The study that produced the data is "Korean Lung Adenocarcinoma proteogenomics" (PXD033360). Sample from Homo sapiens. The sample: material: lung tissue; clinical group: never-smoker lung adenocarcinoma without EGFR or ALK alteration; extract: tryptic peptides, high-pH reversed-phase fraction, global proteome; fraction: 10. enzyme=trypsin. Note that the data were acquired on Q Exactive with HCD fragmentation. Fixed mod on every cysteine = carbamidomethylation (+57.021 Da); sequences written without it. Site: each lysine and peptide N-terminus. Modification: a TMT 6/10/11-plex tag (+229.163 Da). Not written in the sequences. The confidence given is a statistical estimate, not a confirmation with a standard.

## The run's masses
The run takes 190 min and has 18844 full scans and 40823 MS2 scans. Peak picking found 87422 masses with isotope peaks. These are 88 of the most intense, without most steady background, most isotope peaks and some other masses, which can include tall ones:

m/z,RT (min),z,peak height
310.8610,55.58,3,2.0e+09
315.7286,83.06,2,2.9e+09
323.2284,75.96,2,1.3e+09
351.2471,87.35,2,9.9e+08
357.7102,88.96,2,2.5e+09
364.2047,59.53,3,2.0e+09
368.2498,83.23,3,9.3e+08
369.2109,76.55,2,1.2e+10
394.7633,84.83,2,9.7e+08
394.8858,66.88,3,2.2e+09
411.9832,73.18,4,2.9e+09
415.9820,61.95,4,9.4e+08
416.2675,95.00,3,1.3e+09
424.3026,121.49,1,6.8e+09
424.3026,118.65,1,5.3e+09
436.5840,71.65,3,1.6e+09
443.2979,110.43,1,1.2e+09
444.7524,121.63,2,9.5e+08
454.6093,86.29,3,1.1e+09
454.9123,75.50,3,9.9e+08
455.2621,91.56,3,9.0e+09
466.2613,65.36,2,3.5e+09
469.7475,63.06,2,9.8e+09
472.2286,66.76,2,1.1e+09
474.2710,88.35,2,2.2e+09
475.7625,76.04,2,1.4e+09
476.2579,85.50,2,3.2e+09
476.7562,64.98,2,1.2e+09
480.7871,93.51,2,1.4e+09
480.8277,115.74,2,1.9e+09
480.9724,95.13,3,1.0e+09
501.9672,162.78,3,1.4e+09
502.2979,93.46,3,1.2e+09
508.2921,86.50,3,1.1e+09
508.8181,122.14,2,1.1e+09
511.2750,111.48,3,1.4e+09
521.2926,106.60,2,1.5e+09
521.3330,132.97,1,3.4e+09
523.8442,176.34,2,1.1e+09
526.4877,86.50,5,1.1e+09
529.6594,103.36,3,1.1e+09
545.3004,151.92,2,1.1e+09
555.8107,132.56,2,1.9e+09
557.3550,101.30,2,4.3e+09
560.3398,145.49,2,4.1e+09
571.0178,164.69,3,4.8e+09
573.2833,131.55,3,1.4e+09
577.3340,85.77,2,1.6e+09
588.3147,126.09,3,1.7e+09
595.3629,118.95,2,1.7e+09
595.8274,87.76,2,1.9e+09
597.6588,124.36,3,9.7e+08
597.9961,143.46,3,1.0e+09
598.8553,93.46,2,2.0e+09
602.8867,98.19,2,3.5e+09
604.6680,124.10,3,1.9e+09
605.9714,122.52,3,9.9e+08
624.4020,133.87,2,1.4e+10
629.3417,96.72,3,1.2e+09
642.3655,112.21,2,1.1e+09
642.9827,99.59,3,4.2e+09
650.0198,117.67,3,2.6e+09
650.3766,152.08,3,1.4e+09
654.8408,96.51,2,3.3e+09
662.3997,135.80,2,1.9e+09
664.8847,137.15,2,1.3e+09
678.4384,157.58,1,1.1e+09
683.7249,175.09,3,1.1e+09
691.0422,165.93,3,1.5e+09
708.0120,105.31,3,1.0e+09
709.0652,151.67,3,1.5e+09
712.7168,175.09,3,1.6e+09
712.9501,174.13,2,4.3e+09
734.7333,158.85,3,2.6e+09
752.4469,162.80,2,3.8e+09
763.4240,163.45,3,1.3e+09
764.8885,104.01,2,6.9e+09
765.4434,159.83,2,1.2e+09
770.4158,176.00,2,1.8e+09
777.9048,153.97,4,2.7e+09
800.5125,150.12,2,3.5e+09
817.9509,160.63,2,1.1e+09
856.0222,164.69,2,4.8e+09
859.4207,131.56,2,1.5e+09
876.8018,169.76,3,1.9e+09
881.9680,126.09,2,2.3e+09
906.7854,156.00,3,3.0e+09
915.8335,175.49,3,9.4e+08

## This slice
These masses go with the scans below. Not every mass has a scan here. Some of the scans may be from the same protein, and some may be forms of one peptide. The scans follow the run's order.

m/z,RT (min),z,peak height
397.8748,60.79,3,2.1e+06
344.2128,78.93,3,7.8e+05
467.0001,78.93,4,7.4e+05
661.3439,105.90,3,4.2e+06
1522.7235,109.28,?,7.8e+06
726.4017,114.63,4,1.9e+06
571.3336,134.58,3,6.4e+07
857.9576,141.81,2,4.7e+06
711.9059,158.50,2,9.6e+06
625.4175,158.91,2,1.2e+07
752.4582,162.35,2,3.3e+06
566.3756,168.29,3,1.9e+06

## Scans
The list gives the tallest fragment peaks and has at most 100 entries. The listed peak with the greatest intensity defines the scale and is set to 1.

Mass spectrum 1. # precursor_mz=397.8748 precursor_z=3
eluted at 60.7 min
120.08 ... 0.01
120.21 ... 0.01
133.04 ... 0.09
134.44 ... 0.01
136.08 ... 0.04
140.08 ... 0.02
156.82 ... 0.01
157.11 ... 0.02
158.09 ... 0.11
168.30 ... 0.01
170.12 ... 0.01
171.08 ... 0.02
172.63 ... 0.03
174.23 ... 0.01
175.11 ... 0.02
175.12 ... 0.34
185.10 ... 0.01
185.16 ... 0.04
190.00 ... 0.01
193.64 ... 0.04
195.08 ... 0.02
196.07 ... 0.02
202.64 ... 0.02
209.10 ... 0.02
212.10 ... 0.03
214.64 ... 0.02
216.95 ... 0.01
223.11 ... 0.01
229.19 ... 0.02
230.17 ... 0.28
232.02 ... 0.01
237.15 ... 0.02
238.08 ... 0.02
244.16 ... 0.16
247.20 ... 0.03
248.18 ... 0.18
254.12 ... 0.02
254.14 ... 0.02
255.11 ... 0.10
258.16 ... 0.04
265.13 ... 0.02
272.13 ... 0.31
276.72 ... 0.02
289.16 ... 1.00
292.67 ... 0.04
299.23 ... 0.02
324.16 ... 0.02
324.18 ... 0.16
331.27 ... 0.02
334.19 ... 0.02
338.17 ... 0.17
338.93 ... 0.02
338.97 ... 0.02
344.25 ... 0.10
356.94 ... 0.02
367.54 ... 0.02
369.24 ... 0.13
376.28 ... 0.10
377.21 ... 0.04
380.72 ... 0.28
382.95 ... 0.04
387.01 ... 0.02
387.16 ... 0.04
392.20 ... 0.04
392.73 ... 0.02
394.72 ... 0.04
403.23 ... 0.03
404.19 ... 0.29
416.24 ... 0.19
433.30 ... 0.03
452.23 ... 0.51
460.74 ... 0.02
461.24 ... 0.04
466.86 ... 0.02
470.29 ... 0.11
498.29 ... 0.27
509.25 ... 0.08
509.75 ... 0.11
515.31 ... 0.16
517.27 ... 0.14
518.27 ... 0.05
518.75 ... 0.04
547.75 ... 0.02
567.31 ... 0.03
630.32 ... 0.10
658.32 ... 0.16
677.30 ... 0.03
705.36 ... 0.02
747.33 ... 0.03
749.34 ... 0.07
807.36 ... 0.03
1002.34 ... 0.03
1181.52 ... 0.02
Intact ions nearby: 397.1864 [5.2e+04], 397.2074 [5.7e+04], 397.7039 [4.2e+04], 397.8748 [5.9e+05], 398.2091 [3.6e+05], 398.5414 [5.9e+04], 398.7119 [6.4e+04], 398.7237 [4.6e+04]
Call: RECLDNR [99%]
Marked peaks:
immonium C(cam): 133.04
y_1-H2O: 157.11
y_1-NH3: 158.09
y_1: 175.12
b_1²⁺: 193.64
whole tag: 230.17
b_2²⁺: 258.16
y_2-NH3: 272.13
y_2: 289.16
b_3²⁺: 338.17
y_3-NH3: 387.16
prec-NH3³⁺: 392.20
b_4²⁺: 394.72
y_3: 404.19
b_5²⁺: 452.23
b_2-NH3: 498.29
b_6²⁺: 509.25
b_2: 515.31
y_4: 517.27
b_3-NH3: 658.32
y_5: 677.30

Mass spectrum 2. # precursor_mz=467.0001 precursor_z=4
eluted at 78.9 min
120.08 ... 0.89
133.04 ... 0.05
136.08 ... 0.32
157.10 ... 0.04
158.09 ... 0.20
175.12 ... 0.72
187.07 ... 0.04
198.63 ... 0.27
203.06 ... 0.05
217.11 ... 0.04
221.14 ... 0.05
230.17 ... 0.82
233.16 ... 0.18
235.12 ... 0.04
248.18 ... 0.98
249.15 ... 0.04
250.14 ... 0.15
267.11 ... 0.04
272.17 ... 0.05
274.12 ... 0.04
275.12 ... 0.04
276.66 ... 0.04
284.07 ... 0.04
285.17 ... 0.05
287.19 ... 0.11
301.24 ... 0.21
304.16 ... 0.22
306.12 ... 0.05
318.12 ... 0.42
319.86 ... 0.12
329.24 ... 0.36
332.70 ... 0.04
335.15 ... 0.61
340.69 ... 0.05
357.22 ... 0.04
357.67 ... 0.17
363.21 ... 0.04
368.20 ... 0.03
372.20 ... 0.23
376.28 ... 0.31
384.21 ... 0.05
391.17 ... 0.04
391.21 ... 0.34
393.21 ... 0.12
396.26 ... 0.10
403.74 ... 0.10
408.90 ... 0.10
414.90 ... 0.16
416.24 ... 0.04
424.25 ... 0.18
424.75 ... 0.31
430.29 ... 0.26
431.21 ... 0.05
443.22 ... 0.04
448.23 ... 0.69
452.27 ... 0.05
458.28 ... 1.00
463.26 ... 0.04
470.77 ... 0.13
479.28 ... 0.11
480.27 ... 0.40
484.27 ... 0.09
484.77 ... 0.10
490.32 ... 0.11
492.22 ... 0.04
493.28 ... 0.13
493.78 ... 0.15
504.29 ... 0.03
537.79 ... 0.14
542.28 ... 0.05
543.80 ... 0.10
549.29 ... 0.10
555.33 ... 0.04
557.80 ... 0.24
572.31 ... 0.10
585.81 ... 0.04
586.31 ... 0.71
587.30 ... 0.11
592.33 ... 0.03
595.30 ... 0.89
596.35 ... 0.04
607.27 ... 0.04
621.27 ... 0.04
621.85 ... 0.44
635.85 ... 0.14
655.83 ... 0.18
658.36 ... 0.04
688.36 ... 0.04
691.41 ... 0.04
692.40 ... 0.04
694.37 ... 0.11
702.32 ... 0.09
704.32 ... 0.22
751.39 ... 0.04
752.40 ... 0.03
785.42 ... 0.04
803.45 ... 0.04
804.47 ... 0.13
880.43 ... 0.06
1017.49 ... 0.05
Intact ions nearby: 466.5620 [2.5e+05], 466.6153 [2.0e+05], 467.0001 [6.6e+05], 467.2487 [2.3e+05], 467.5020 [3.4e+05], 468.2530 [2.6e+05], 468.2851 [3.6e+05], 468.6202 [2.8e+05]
Call: VEPHRHEGVFICR [99%]
Marked peaks:
immonium F: 120.08
immonium C(cam): 133.04
internal GV: 157.10
y_1-NH3: 158.09
y_1: 175.12
internal EG: 187.07
whole tag: 230.17
internal PH: 235.12
internal HE: 267.11
internal IC: 274.12
a_1: 301.24
y_2-NH3: 318.12
b_1: 329.24
y_2: 335.15
b_7³⁺: 372.20
b_8³⁺: 391.21
b_5-NH3²⁺: 416.24
b_5²⁺: 424.75
a_2: 430.29
y_3-NH3: 431.21
y_3: 448.23
b_2: 458.28
b_6-H2O²⁺: 484.27
b_6-NH3²⁺: 484.77
b_6²⁺: 493.28
b_6²⁺+i: 493.78
b_7-NH3²⁺: 549.29
b_3: 555.33
b_7²⁺: 557.80
b_8²⁺: 586.31
y_9²⁺: 587.30
y_4: 595.30
b_9²⁺: 635.85
y_10²⁺: 655.83
b_4: 692.40
y_5: 694.37
y_6: 751.39
y_7: 880.43
y_8: 1017.49

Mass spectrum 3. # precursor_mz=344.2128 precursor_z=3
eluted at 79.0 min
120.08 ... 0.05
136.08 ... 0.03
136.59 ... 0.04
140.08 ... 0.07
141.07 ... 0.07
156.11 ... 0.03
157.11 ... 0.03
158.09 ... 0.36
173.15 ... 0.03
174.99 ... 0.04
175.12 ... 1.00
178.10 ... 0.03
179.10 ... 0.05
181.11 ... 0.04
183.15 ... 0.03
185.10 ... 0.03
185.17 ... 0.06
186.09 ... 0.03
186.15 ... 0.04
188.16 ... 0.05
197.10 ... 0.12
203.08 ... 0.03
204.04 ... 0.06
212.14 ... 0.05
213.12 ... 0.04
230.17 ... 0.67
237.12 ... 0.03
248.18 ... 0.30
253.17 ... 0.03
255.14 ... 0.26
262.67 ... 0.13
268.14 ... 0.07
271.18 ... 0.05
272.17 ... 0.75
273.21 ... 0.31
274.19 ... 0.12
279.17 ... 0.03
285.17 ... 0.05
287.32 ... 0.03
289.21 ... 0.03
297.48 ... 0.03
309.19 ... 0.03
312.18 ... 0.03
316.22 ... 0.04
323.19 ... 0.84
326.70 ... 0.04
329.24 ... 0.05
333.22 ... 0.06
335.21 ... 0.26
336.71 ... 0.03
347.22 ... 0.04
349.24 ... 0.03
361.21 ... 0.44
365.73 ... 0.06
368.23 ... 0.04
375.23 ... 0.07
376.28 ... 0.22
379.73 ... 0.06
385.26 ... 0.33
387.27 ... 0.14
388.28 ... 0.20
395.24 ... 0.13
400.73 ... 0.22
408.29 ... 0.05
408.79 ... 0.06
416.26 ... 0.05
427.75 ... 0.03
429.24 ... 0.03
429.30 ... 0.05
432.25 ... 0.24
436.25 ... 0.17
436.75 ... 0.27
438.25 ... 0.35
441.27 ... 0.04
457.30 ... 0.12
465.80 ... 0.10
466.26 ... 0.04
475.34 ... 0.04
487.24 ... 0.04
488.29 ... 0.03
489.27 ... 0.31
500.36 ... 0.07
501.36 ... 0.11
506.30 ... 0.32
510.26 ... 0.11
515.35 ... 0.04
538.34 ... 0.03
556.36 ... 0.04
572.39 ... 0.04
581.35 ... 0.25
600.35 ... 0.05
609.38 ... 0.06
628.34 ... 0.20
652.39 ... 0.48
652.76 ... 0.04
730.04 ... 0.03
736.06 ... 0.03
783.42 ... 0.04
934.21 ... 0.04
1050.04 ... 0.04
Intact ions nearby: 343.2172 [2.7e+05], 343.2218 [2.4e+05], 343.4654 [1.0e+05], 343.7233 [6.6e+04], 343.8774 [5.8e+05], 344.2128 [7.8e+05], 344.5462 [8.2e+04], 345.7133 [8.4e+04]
Call: MAGRLPR at M+1 [99%]
Marked peaks:
y_2²⁺: 136.59
y_1-H2O: 157.11
y_1-NH3: 158.09
y_1: 175.12
whole tag: 230.17
y_2-NH3: 255.14
y_4-NH3²⁺: 262.67
y_2: 272.17
internal AGR: 285.17
b_4²⁺: 323.19
y_6-NH3²⁺: 326.70
a_1: 333.22
y_6²⁺: 335.21
b_1: 361.21
y_3-NH3: 368.23
b_5²⁺: 379.73
y_3: 385.26
b_2: 432.25
b_3: 489.27
y_5-NH3: 581.35
b_4-NH3: 628.34
y_6-NH3: 652.39

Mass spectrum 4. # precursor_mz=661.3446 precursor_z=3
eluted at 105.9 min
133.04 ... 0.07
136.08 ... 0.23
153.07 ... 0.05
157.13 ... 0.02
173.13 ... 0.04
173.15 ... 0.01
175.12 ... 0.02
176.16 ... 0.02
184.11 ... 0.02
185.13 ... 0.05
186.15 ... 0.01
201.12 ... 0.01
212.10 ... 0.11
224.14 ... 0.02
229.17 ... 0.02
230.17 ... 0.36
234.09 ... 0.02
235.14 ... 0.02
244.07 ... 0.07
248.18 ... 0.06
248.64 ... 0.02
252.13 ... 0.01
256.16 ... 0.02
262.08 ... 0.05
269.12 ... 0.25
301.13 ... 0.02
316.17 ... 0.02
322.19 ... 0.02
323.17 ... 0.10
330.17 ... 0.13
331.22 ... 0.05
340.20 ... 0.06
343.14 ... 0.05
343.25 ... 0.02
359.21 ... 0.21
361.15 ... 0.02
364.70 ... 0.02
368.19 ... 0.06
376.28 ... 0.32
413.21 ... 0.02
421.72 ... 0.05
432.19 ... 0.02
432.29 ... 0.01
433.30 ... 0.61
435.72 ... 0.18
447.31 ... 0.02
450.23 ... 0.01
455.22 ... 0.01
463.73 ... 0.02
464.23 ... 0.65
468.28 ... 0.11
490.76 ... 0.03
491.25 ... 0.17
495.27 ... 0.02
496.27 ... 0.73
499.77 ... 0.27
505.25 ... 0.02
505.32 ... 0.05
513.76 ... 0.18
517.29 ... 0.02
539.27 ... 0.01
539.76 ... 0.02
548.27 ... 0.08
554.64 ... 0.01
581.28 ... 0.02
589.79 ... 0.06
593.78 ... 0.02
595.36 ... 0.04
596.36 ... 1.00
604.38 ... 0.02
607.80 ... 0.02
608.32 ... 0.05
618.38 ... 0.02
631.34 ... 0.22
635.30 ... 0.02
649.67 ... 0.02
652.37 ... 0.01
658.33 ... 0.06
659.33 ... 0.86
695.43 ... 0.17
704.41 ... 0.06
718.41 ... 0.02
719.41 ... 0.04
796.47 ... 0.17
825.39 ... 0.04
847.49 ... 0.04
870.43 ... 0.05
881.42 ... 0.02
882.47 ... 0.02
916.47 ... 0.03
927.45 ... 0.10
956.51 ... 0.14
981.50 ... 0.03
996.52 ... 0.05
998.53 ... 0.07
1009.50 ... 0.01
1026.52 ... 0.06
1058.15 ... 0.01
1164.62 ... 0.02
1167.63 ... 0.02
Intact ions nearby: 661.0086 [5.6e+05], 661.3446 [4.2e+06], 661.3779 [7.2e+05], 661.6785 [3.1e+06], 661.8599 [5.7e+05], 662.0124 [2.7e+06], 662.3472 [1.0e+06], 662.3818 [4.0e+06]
Call: EHYPNGVCTVYGK [99%]
Marked peaks:
immonium C(cam): 133.04
immonium Y: 136.08
internal TV-CO: 173.13
internal PN-CO: 184.11
internal TV: 201.12
internal PN: 212.10
whole tag: 230.17
internal CT-CO: 234.09
internal CT-H2O: 244.07
b_2²⁺: 248.64
internal CT: 262.08
internal PNG: 269.12
internal HY: 301.13
b_3²⁺: 330.17
a_1: 331.22
internal VCT-H2O: 343.14
b_1: 359.21
internal VCT: 361.15
internal PNGV: 368.19
y_1: 376.28
internal YPNG: 432.19
y_2: 433.30
b_5²⁺: 435.72
b_6-H2O²⁺: 455.22
b_6²⁺: 464.23
a_2: 468.28
b_2: 496.27
b_7-NH3²⁺: 505.25
b_7²⁺: 513.76
b_8²⁺: 593.78
y_3: 596.36
a_3: 631.34
b_9-H2O²⁺: 635.30
b_3: 659.33
y_4: 695.43
y_5: 796.47
b_5: 870.43
b_6: 927.45
y_6: 956.51
a_7: 998.53
b_7-NH3: 1009.50
b_7: 1026.52

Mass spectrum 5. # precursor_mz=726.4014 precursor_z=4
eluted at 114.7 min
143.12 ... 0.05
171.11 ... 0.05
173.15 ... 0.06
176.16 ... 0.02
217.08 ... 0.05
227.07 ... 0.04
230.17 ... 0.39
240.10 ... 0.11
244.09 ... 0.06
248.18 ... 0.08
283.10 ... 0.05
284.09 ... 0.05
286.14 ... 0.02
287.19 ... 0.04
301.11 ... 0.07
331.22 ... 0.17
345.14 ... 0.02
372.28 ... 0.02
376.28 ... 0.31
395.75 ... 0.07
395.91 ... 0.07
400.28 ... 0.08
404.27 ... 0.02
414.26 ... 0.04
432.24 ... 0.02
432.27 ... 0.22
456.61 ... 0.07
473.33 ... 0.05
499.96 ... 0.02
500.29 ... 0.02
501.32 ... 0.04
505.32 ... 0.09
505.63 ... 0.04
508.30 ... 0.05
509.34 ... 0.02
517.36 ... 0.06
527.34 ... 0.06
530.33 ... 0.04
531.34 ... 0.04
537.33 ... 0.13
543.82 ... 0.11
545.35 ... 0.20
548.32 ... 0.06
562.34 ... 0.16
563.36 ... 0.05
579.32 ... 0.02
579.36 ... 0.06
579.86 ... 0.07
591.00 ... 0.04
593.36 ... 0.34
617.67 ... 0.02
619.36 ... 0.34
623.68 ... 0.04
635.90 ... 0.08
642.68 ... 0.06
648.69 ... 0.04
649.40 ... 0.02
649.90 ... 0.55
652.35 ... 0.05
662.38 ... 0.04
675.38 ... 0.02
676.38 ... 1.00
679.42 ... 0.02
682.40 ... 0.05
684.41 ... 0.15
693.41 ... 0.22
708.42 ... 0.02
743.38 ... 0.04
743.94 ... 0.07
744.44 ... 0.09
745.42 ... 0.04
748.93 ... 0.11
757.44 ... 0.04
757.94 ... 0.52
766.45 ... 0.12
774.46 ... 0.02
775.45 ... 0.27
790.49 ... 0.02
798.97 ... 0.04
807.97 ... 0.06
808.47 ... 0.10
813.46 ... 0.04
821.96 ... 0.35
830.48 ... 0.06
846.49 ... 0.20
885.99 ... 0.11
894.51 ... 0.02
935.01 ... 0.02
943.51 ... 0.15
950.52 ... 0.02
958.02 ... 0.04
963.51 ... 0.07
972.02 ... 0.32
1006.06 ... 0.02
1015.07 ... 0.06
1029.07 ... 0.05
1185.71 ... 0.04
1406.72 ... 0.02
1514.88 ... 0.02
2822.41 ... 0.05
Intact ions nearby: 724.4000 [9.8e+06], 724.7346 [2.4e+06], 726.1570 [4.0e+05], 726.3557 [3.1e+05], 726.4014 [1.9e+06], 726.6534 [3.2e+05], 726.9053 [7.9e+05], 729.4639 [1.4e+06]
Call: GLHPRPQAVLSEQQN(deam)GLAVGGGEK at M+1 [90%]
Marked peaks:
internal AV-CO: 143.12
internal AV: 171.11
internal SE: 217.08
whole tag: 230.17
internal QN(deam): 244.09
internal N(deam)GL: 286.14
b_1: 287.19
internal QN(deam)G: 301.11
internal SEQ: 345.14
a_2: 372.28
y_1: 376.28
b_5²⁺: 395.75
b_9³⁺: 395.91
b_2: 400.28
y_9-NH3²⁺: 500.29
y_2: 505.32
b_12³⁺: 505.63
b_7²⁺: 508.30
a_3: 509.34
b_3: 537.33
b_8²⁺: 543.82
b_13³⁺: 548.32
y_3: 562.34
b_14³⁺: 591.00
b_9²⁺: 593.36
y_4: 619.36
b_10²⁺: 649.90
y_5: 676.38
b_11-H2O²⁺: 684.41
b_11²⁺: 693.41
b_12-H2O²⁺: 748.93
y_6-H2O: 757.44
b_12²⁺: 757.94
y_6: 775.45
b_5: 790.49
b_13-NH3²⁺: 813.46
b_13²⁺: 821.96
y_7: 846.49
b_14²⁺: 885.99
b_15²⁺: 943.51
b_16-NH3²⁺: 963.51
b_16²⁺: 972.02
b_9: 1185.71
b_12: 1514.88

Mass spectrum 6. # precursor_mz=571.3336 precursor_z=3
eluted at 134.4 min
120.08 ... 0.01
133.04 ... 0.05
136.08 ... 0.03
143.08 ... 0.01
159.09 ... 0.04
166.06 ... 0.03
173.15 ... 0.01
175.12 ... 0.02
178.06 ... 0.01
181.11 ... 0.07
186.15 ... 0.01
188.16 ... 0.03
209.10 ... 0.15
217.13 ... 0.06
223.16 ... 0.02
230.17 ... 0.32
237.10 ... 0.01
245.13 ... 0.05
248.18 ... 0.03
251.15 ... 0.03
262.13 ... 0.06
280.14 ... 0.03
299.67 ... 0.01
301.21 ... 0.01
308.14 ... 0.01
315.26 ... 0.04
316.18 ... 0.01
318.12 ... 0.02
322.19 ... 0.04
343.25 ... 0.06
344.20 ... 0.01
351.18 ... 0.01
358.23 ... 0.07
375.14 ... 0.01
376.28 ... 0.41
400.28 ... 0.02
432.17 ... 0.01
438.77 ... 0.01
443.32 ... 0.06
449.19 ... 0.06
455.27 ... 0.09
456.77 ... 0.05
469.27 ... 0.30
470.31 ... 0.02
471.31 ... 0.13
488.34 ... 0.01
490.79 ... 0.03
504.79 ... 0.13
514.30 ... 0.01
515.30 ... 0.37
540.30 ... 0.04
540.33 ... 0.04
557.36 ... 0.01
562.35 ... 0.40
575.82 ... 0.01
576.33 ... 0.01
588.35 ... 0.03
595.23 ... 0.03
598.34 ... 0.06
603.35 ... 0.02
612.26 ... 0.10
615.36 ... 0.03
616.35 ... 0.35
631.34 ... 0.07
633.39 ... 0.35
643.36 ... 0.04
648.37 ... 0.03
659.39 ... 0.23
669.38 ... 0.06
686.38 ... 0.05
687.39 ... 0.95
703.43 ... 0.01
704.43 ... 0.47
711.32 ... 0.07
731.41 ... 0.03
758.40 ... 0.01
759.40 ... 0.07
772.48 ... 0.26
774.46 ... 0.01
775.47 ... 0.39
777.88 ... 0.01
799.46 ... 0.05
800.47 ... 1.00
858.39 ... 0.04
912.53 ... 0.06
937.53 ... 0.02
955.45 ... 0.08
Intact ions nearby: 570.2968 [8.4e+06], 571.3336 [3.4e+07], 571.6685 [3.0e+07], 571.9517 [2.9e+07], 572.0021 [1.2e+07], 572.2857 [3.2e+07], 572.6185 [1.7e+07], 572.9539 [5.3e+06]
Call: LGDTALHAAAWK [99%]
Marked peaks:
internal AA: 143.08
immonium W: 159.09
internal HA-CO: 181.11
internal HA: 209.10
internal LH-CO: 223.16
whole tag: 230.17
internal LH: 251.15
internal HAA: 280.14
a_1: 315.26
internal ALH: 322.19
b_1: 343.25
internal HAAA: 351.18
y_1: 376.28
b_2: 400.28
y_6²⁺: 456.77
b_7²⁺: 469.27
b_8²⁺: 504.79
b_3: 515.30
b_9²⁺: 540.30
y_2: 562.35
b_10²⁺: 575.82
b_10²⁺+i: 576.33
a_4: 588.35
b_4-H2O: 598.34
b_4: 616.35
y_3: 633.39
a_5: 659.39
b_5-H2O: 669.38
b_5: 687.39
y_4: 704.43
a_6: 772.48
y_5: 775.47
b_6: 800.47
y_6: 912.53
b_7: 937.53

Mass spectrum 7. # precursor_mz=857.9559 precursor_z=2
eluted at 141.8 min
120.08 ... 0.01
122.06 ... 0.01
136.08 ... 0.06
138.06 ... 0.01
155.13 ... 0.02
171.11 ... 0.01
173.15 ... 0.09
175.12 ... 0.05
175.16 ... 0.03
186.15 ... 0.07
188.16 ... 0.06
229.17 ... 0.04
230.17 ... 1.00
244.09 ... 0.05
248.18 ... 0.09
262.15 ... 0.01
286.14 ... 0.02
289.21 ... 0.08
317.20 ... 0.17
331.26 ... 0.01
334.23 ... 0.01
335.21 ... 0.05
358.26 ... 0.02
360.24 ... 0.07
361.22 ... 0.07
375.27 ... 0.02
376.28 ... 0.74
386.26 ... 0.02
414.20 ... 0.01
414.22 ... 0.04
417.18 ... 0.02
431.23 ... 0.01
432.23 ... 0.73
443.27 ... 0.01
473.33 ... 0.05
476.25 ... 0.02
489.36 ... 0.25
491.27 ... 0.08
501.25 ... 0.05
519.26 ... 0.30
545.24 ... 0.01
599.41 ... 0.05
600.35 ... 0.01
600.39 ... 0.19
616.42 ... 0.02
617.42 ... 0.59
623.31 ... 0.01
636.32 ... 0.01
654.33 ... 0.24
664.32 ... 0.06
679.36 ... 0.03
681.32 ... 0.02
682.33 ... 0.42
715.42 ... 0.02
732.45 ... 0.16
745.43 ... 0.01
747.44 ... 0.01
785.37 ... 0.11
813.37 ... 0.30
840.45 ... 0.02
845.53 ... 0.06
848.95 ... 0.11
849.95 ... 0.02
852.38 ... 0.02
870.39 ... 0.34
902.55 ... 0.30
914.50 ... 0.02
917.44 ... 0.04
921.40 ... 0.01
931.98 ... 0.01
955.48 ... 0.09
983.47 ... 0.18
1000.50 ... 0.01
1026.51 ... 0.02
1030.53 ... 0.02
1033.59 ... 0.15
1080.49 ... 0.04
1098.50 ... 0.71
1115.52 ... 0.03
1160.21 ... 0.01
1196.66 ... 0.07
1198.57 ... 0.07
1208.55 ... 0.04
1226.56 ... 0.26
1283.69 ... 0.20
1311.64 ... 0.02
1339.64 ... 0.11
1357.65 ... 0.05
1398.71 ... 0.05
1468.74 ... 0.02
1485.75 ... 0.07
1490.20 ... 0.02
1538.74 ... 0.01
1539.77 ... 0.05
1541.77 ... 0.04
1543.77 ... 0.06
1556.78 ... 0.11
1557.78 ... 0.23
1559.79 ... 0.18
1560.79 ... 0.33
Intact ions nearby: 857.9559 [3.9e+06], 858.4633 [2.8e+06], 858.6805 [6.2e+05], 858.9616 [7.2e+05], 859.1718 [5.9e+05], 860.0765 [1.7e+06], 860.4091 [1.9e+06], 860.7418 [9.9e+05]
Call: SDSYMGLDQIK [99%]
Marked peaks:
immonium Y: 136.08
internal GL: 171.11
whole tag: 230.17
internal DQ: 244.09
internal GLD: 286.14
a_1: 289.21
b_1: 317.20
y_1-H2O: 358.26
y_1: 376.28
internal GLDQ: 414.20
b_2-H2O: 414.22
internal MGLD: 417.18
b_2: 432.23
y_6-NH3²⁺: 443.27
y_2: 489.36
a_3: 491.27
b_3-H2O: 501.25
b_3: 519.26
y_3-H2O: 599.41
y_3-NH3: 600.39
y_3: 617.42
a_4: 654.33
b_4-H2O: 664.32
b_4: 682.33
y_4-NH3: 715.42
y_4: 732.45
a_5: 785.37
b_5: 813.37
y_5: 845.53
prec-H2O²⁺: 848.95
b_6-H2O: 852.38
b_6: 870.39
y_6: 902.55
a_7: 955.48
b_7: 983.47
y_7: 1033.59
b_8-H2O: 1080.49
b_8: 1098.50
y_8: 1196.66
b_9-H2O: 1208.55
b_9: 1226.56
y_9: 1283.69
a_10: 1311.64
b_10: 1339.64
y_10: 1398.71

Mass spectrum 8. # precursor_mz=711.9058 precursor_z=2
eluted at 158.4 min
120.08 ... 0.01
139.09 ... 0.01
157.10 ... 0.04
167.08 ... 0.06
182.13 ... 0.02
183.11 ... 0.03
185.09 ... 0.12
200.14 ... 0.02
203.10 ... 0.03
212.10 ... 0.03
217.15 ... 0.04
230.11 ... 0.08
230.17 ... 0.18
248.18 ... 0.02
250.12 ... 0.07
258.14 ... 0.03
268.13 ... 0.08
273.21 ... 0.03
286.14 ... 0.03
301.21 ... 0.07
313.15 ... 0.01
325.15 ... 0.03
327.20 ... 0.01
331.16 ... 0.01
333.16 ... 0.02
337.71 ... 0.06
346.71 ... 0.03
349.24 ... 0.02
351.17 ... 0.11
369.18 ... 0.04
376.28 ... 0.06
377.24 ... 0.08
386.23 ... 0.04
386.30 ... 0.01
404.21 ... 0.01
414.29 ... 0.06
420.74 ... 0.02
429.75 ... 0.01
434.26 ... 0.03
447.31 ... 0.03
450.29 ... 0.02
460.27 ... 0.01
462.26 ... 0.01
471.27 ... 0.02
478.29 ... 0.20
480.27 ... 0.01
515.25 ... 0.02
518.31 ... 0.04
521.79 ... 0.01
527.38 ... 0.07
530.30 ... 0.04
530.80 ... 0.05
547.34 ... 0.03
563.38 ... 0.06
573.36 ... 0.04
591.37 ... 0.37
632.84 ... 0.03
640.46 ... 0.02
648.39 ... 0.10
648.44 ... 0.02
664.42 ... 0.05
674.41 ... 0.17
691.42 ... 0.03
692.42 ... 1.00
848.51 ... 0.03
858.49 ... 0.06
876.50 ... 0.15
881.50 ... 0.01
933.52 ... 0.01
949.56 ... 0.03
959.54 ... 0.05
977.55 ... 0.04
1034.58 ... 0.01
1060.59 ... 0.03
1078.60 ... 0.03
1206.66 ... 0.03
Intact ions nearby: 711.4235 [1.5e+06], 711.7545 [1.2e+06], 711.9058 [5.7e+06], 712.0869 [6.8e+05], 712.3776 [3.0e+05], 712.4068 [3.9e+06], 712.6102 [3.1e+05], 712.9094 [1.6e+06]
Call: FTITPSTTQVV [99%]
Marked peaks:
immonium F: 120.08
internal PS-CO: 157.10
internal PS-H2O: 167.08
internal PS: 185.09
internal TT: 203.10
internal TQ-H2O: 212.10
y_2: 217.15
internal TQ: 230.11
whole tag: 230.17
internal TPS-H2O: 268.13
internal TPS: 286.14
internal TTQ-H2O: 313.15
y_3-H2O: 327.20
internal TTQ: 331.16
a_1: 349.24
b_1: 377.24
a_2: 450.29
b_2-H2O: 460.27
b_2: 478.29
internal PSTTQ: 515.25
a_3: 563.38
b_3-H2O: 573.36
b_3: 591.37
a_4: 664.42
b_4-H2O: 674.41
b_4: 692.42
a_6: 848.51
b_6-H2O: 858.49
b_6: 876.50
a_7: 949.56
b_7-H2O: 959.54
b_7: 977.55
b_8-H2O: 1060.59
b_8: 1078.60
b_9: 1206.66

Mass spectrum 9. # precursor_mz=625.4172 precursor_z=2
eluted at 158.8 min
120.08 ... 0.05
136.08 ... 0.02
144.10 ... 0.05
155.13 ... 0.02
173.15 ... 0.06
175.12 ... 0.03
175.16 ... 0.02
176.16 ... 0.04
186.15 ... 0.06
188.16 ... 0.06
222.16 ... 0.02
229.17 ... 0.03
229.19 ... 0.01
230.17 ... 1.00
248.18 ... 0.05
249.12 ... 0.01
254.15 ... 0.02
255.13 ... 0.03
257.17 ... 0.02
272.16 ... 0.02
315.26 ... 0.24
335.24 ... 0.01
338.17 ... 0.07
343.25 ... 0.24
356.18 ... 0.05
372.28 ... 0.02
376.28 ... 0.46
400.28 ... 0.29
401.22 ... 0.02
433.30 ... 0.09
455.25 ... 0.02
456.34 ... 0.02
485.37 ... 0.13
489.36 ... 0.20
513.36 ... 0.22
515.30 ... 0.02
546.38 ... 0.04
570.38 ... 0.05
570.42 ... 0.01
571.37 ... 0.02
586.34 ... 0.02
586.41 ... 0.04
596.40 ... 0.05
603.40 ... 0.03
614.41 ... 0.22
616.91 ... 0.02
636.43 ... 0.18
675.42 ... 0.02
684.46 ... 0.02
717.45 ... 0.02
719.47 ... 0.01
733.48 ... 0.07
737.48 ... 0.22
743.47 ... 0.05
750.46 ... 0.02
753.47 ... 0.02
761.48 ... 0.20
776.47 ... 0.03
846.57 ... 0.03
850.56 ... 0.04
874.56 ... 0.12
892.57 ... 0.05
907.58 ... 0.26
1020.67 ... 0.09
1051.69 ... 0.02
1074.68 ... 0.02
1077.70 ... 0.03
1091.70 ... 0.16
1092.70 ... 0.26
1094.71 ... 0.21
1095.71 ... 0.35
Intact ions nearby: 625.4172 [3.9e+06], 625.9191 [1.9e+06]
Call: LGLTFLK [95%]; or IGITFLK [5%]
Marked peaks, taking the likeliest candidate:
immonium F: 120.08
whole tag: 230.17
internal TF: 249.12
internal GLT-H2O: 254.15
internal GLT: 272.16
a_1: 315.26
b_1: 343.25
a_2: 372.28
y_1: 376.28
b_2: 400.28
a_3: 485.37
y_2: 489.36
b_3: 513.36
a_4: 586.41
b_4-H2O: 596.40
b_4: 614.41
y_3: 636.43
y_4-H2O: 719.47
a_5: 733.48
y_4: 737.48
b_5-H2O: 743.47
b_5: 761.48
a_6: 846.57
y_5: 850.56
b_6: 874.56
y_6: 907.58

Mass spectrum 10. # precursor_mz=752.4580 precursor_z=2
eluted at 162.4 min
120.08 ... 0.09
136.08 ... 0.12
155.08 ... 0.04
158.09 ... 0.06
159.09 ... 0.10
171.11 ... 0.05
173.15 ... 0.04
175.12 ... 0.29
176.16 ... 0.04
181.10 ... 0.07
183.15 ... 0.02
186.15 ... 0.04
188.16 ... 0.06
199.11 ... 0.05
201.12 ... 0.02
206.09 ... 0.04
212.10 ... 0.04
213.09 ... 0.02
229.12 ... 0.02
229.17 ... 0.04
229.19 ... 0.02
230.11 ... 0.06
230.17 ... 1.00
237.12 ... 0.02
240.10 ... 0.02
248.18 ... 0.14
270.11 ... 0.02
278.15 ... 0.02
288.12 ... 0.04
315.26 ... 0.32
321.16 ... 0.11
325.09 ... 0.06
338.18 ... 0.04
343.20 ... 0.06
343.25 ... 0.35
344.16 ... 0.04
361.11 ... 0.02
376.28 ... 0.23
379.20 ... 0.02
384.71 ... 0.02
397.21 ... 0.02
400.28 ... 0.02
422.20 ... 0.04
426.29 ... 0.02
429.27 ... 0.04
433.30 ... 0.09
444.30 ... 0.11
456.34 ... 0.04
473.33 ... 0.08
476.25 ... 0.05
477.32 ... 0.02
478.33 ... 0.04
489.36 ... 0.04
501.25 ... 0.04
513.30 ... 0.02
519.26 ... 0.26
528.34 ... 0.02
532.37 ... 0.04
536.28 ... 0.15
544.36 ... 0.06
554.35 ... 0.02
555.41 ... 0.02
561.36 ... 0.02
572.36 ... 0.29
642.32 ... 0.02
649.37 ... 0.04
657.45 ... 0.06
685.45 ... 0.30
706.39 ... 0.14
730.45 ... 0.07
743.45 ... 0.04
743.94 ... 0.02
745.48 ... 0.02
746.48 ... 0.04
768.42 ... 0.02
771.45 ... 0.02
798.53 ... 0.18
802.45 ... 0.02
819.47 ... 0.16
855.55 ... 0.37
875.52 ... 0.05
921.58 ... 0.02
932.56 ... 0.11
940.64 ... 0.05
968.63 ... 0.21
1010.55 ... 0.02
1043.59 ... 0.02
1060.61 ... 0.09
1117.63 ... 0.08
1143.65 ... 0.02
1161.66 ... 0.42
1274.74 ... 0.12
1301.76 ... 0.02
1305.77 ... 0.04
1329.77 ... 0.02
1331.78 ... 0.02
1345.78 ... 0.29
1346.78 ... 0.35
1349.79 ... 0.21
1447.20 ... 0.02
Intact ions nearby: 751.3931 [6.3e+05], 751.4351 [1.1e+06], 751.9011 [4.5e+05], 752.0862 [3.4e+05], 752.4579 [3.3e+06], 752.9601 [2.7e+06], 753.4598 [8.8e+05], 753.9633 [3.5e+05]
Call: ITQLLGLPTYR [99%]
Marked peaks:
immonium Y: 136.08
y_1-NH3: 158.09
internal LG: 171.11
y_1: 175.12
internal PT-H2O: 181.10
internal PT: 199.11
internal TQ-H2O: 212.10
internal TQ: 230.11
whole tag: 230.17
a_1: 315.26
y_2-NH3: 321.16
y_2: 338.18
internal TQL: 343.20
b_1: 343.25
y_3-NH3: 422.20
b_2-H2O: 426.29
b_2: 444.30
y_4-NH3: 519.26
y_4: 536.28
a_3: 544.36
b_3-H2O: 554.35
b_3: 572.36
y_5: 649.37
a_4: 657.45
b_4: 685.45
y_6: 706.39
prec-H2O²⁺: 743.45
prec-NH3²⁺: 743.94
b_5: 798.53
y_7-NH3: 802.45
y_7: 819.47
b_6: 855.55
y_8: 932.56
a_7: 940.64
b_7: 968.63
y_9-NH3: 1043.59
y_9: 1060.61
y_10-H2O: 1143.65
y_10: 1161.66

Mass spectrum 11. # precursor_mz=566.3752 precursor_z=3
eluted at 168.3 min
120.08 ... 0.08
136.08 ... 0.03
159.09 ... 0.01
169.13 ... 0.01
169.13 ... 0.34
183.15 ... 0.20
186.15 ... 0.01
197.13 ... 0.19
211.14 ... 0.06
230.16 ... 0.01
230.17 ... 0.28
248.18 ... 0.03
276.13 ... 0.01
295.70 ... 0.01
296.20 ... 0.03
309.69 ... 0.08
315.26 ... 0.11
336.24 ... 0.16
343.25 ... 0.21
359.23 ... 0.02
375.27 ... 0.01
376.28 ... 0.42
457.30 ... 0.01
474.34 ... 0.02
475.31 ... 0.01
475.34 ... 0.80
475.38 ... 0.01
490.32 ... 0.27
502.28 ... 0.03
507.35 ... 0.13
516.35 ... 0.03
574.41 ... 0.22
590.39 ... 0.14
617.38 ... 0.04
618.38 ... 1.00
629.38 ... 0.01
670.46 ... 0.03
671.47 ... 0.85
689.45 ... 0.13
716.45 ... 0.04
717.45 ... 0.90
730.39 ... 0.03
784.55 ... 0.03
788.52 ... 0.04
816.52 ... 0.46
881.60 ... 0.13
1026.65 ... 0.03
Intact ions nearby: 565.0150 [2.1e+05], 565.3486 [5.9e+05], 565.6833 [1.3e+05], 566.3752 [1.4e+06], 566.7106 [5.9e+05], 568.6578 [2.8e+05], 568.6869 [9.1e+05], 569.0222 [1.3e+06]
Call: IFQVVPIPVVK [99%]
Marked peaks:
immonium F: 120.08
internal VP-CO: 169.13
internal PI-CO: 183.15
internal VP: 197.13
internal PI: 211.14
whole tag: 230.17
internal FQ: 276.13
internal VVP: 296.20
a_1: 315.26
y_4²⁺: 336.24
b_1: 343.25
y_1: 376.28
y_2: 475.34
b_2: 490.32
y_3: 574.41
a_3: 590.39
b_3: 618.38
y_4: 671.47
a_4: 689.45
b_4: 717.45
y_5: 784.55
a_5: 788.52
b_5: 816.52
y_6: 881.60
b_7: 1026.65

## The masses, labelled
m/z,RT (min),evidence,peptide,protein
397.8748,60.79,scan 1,RECLDNR,OSTF1
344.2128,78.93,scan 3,MAGRLPR at M+1,TBCD
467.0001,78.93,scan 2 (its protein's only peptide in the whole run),VEPHRHEGVFICR,FBL (rests on one peptide)
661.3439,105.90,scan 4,EHYPNGVCTVYGK,CAPZA2
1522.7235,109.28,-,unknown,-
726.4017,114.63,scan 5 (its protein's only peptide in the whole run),GLHPRPQAVLSEQQN(deam)GLAVGGGEK at M+1,SLC38A10 (rests on one peptide)
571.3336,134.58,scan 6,LGDTALHAAAWK,OSTF1
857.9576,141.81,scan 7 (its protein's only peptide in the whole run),SDSYMGLDQIK,SEC63 (rests on one peptide)
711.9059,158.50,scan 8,FTITPSTTQVV,CAPZA2
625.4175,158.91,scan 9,LGLTFLK,TBCD (or a close relative)
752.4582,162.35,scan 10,ITQLLGLPTYR,TBCD
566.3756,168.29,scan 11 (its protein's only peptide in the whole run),IFQVVPIPVVK,CEMIP (rests on one peptide)

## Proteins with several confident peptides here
- Scans 1 and 6: 2 peptides of Osteoclast-stimulating factor 1 (OSTF1, Q92882). These scans cover residues 90-96 and 139-150 of its 214 residues.
- Scans 3, 9 and 10: 3 peptides of Tubulin-specific chaperone D (TBCD, Q9BTW9). These scans cover residues 304-310, 387-393 and 969-979 of its 1192 residues. 1 of the peptides could also come from a close relative.
- Scans 4 and 8: 2 peptides of F-actin-capping protein subunit alpha-2 (CAPZA2, P47755). These scans cover residues 134-146 and 179-189 of its 286 residues.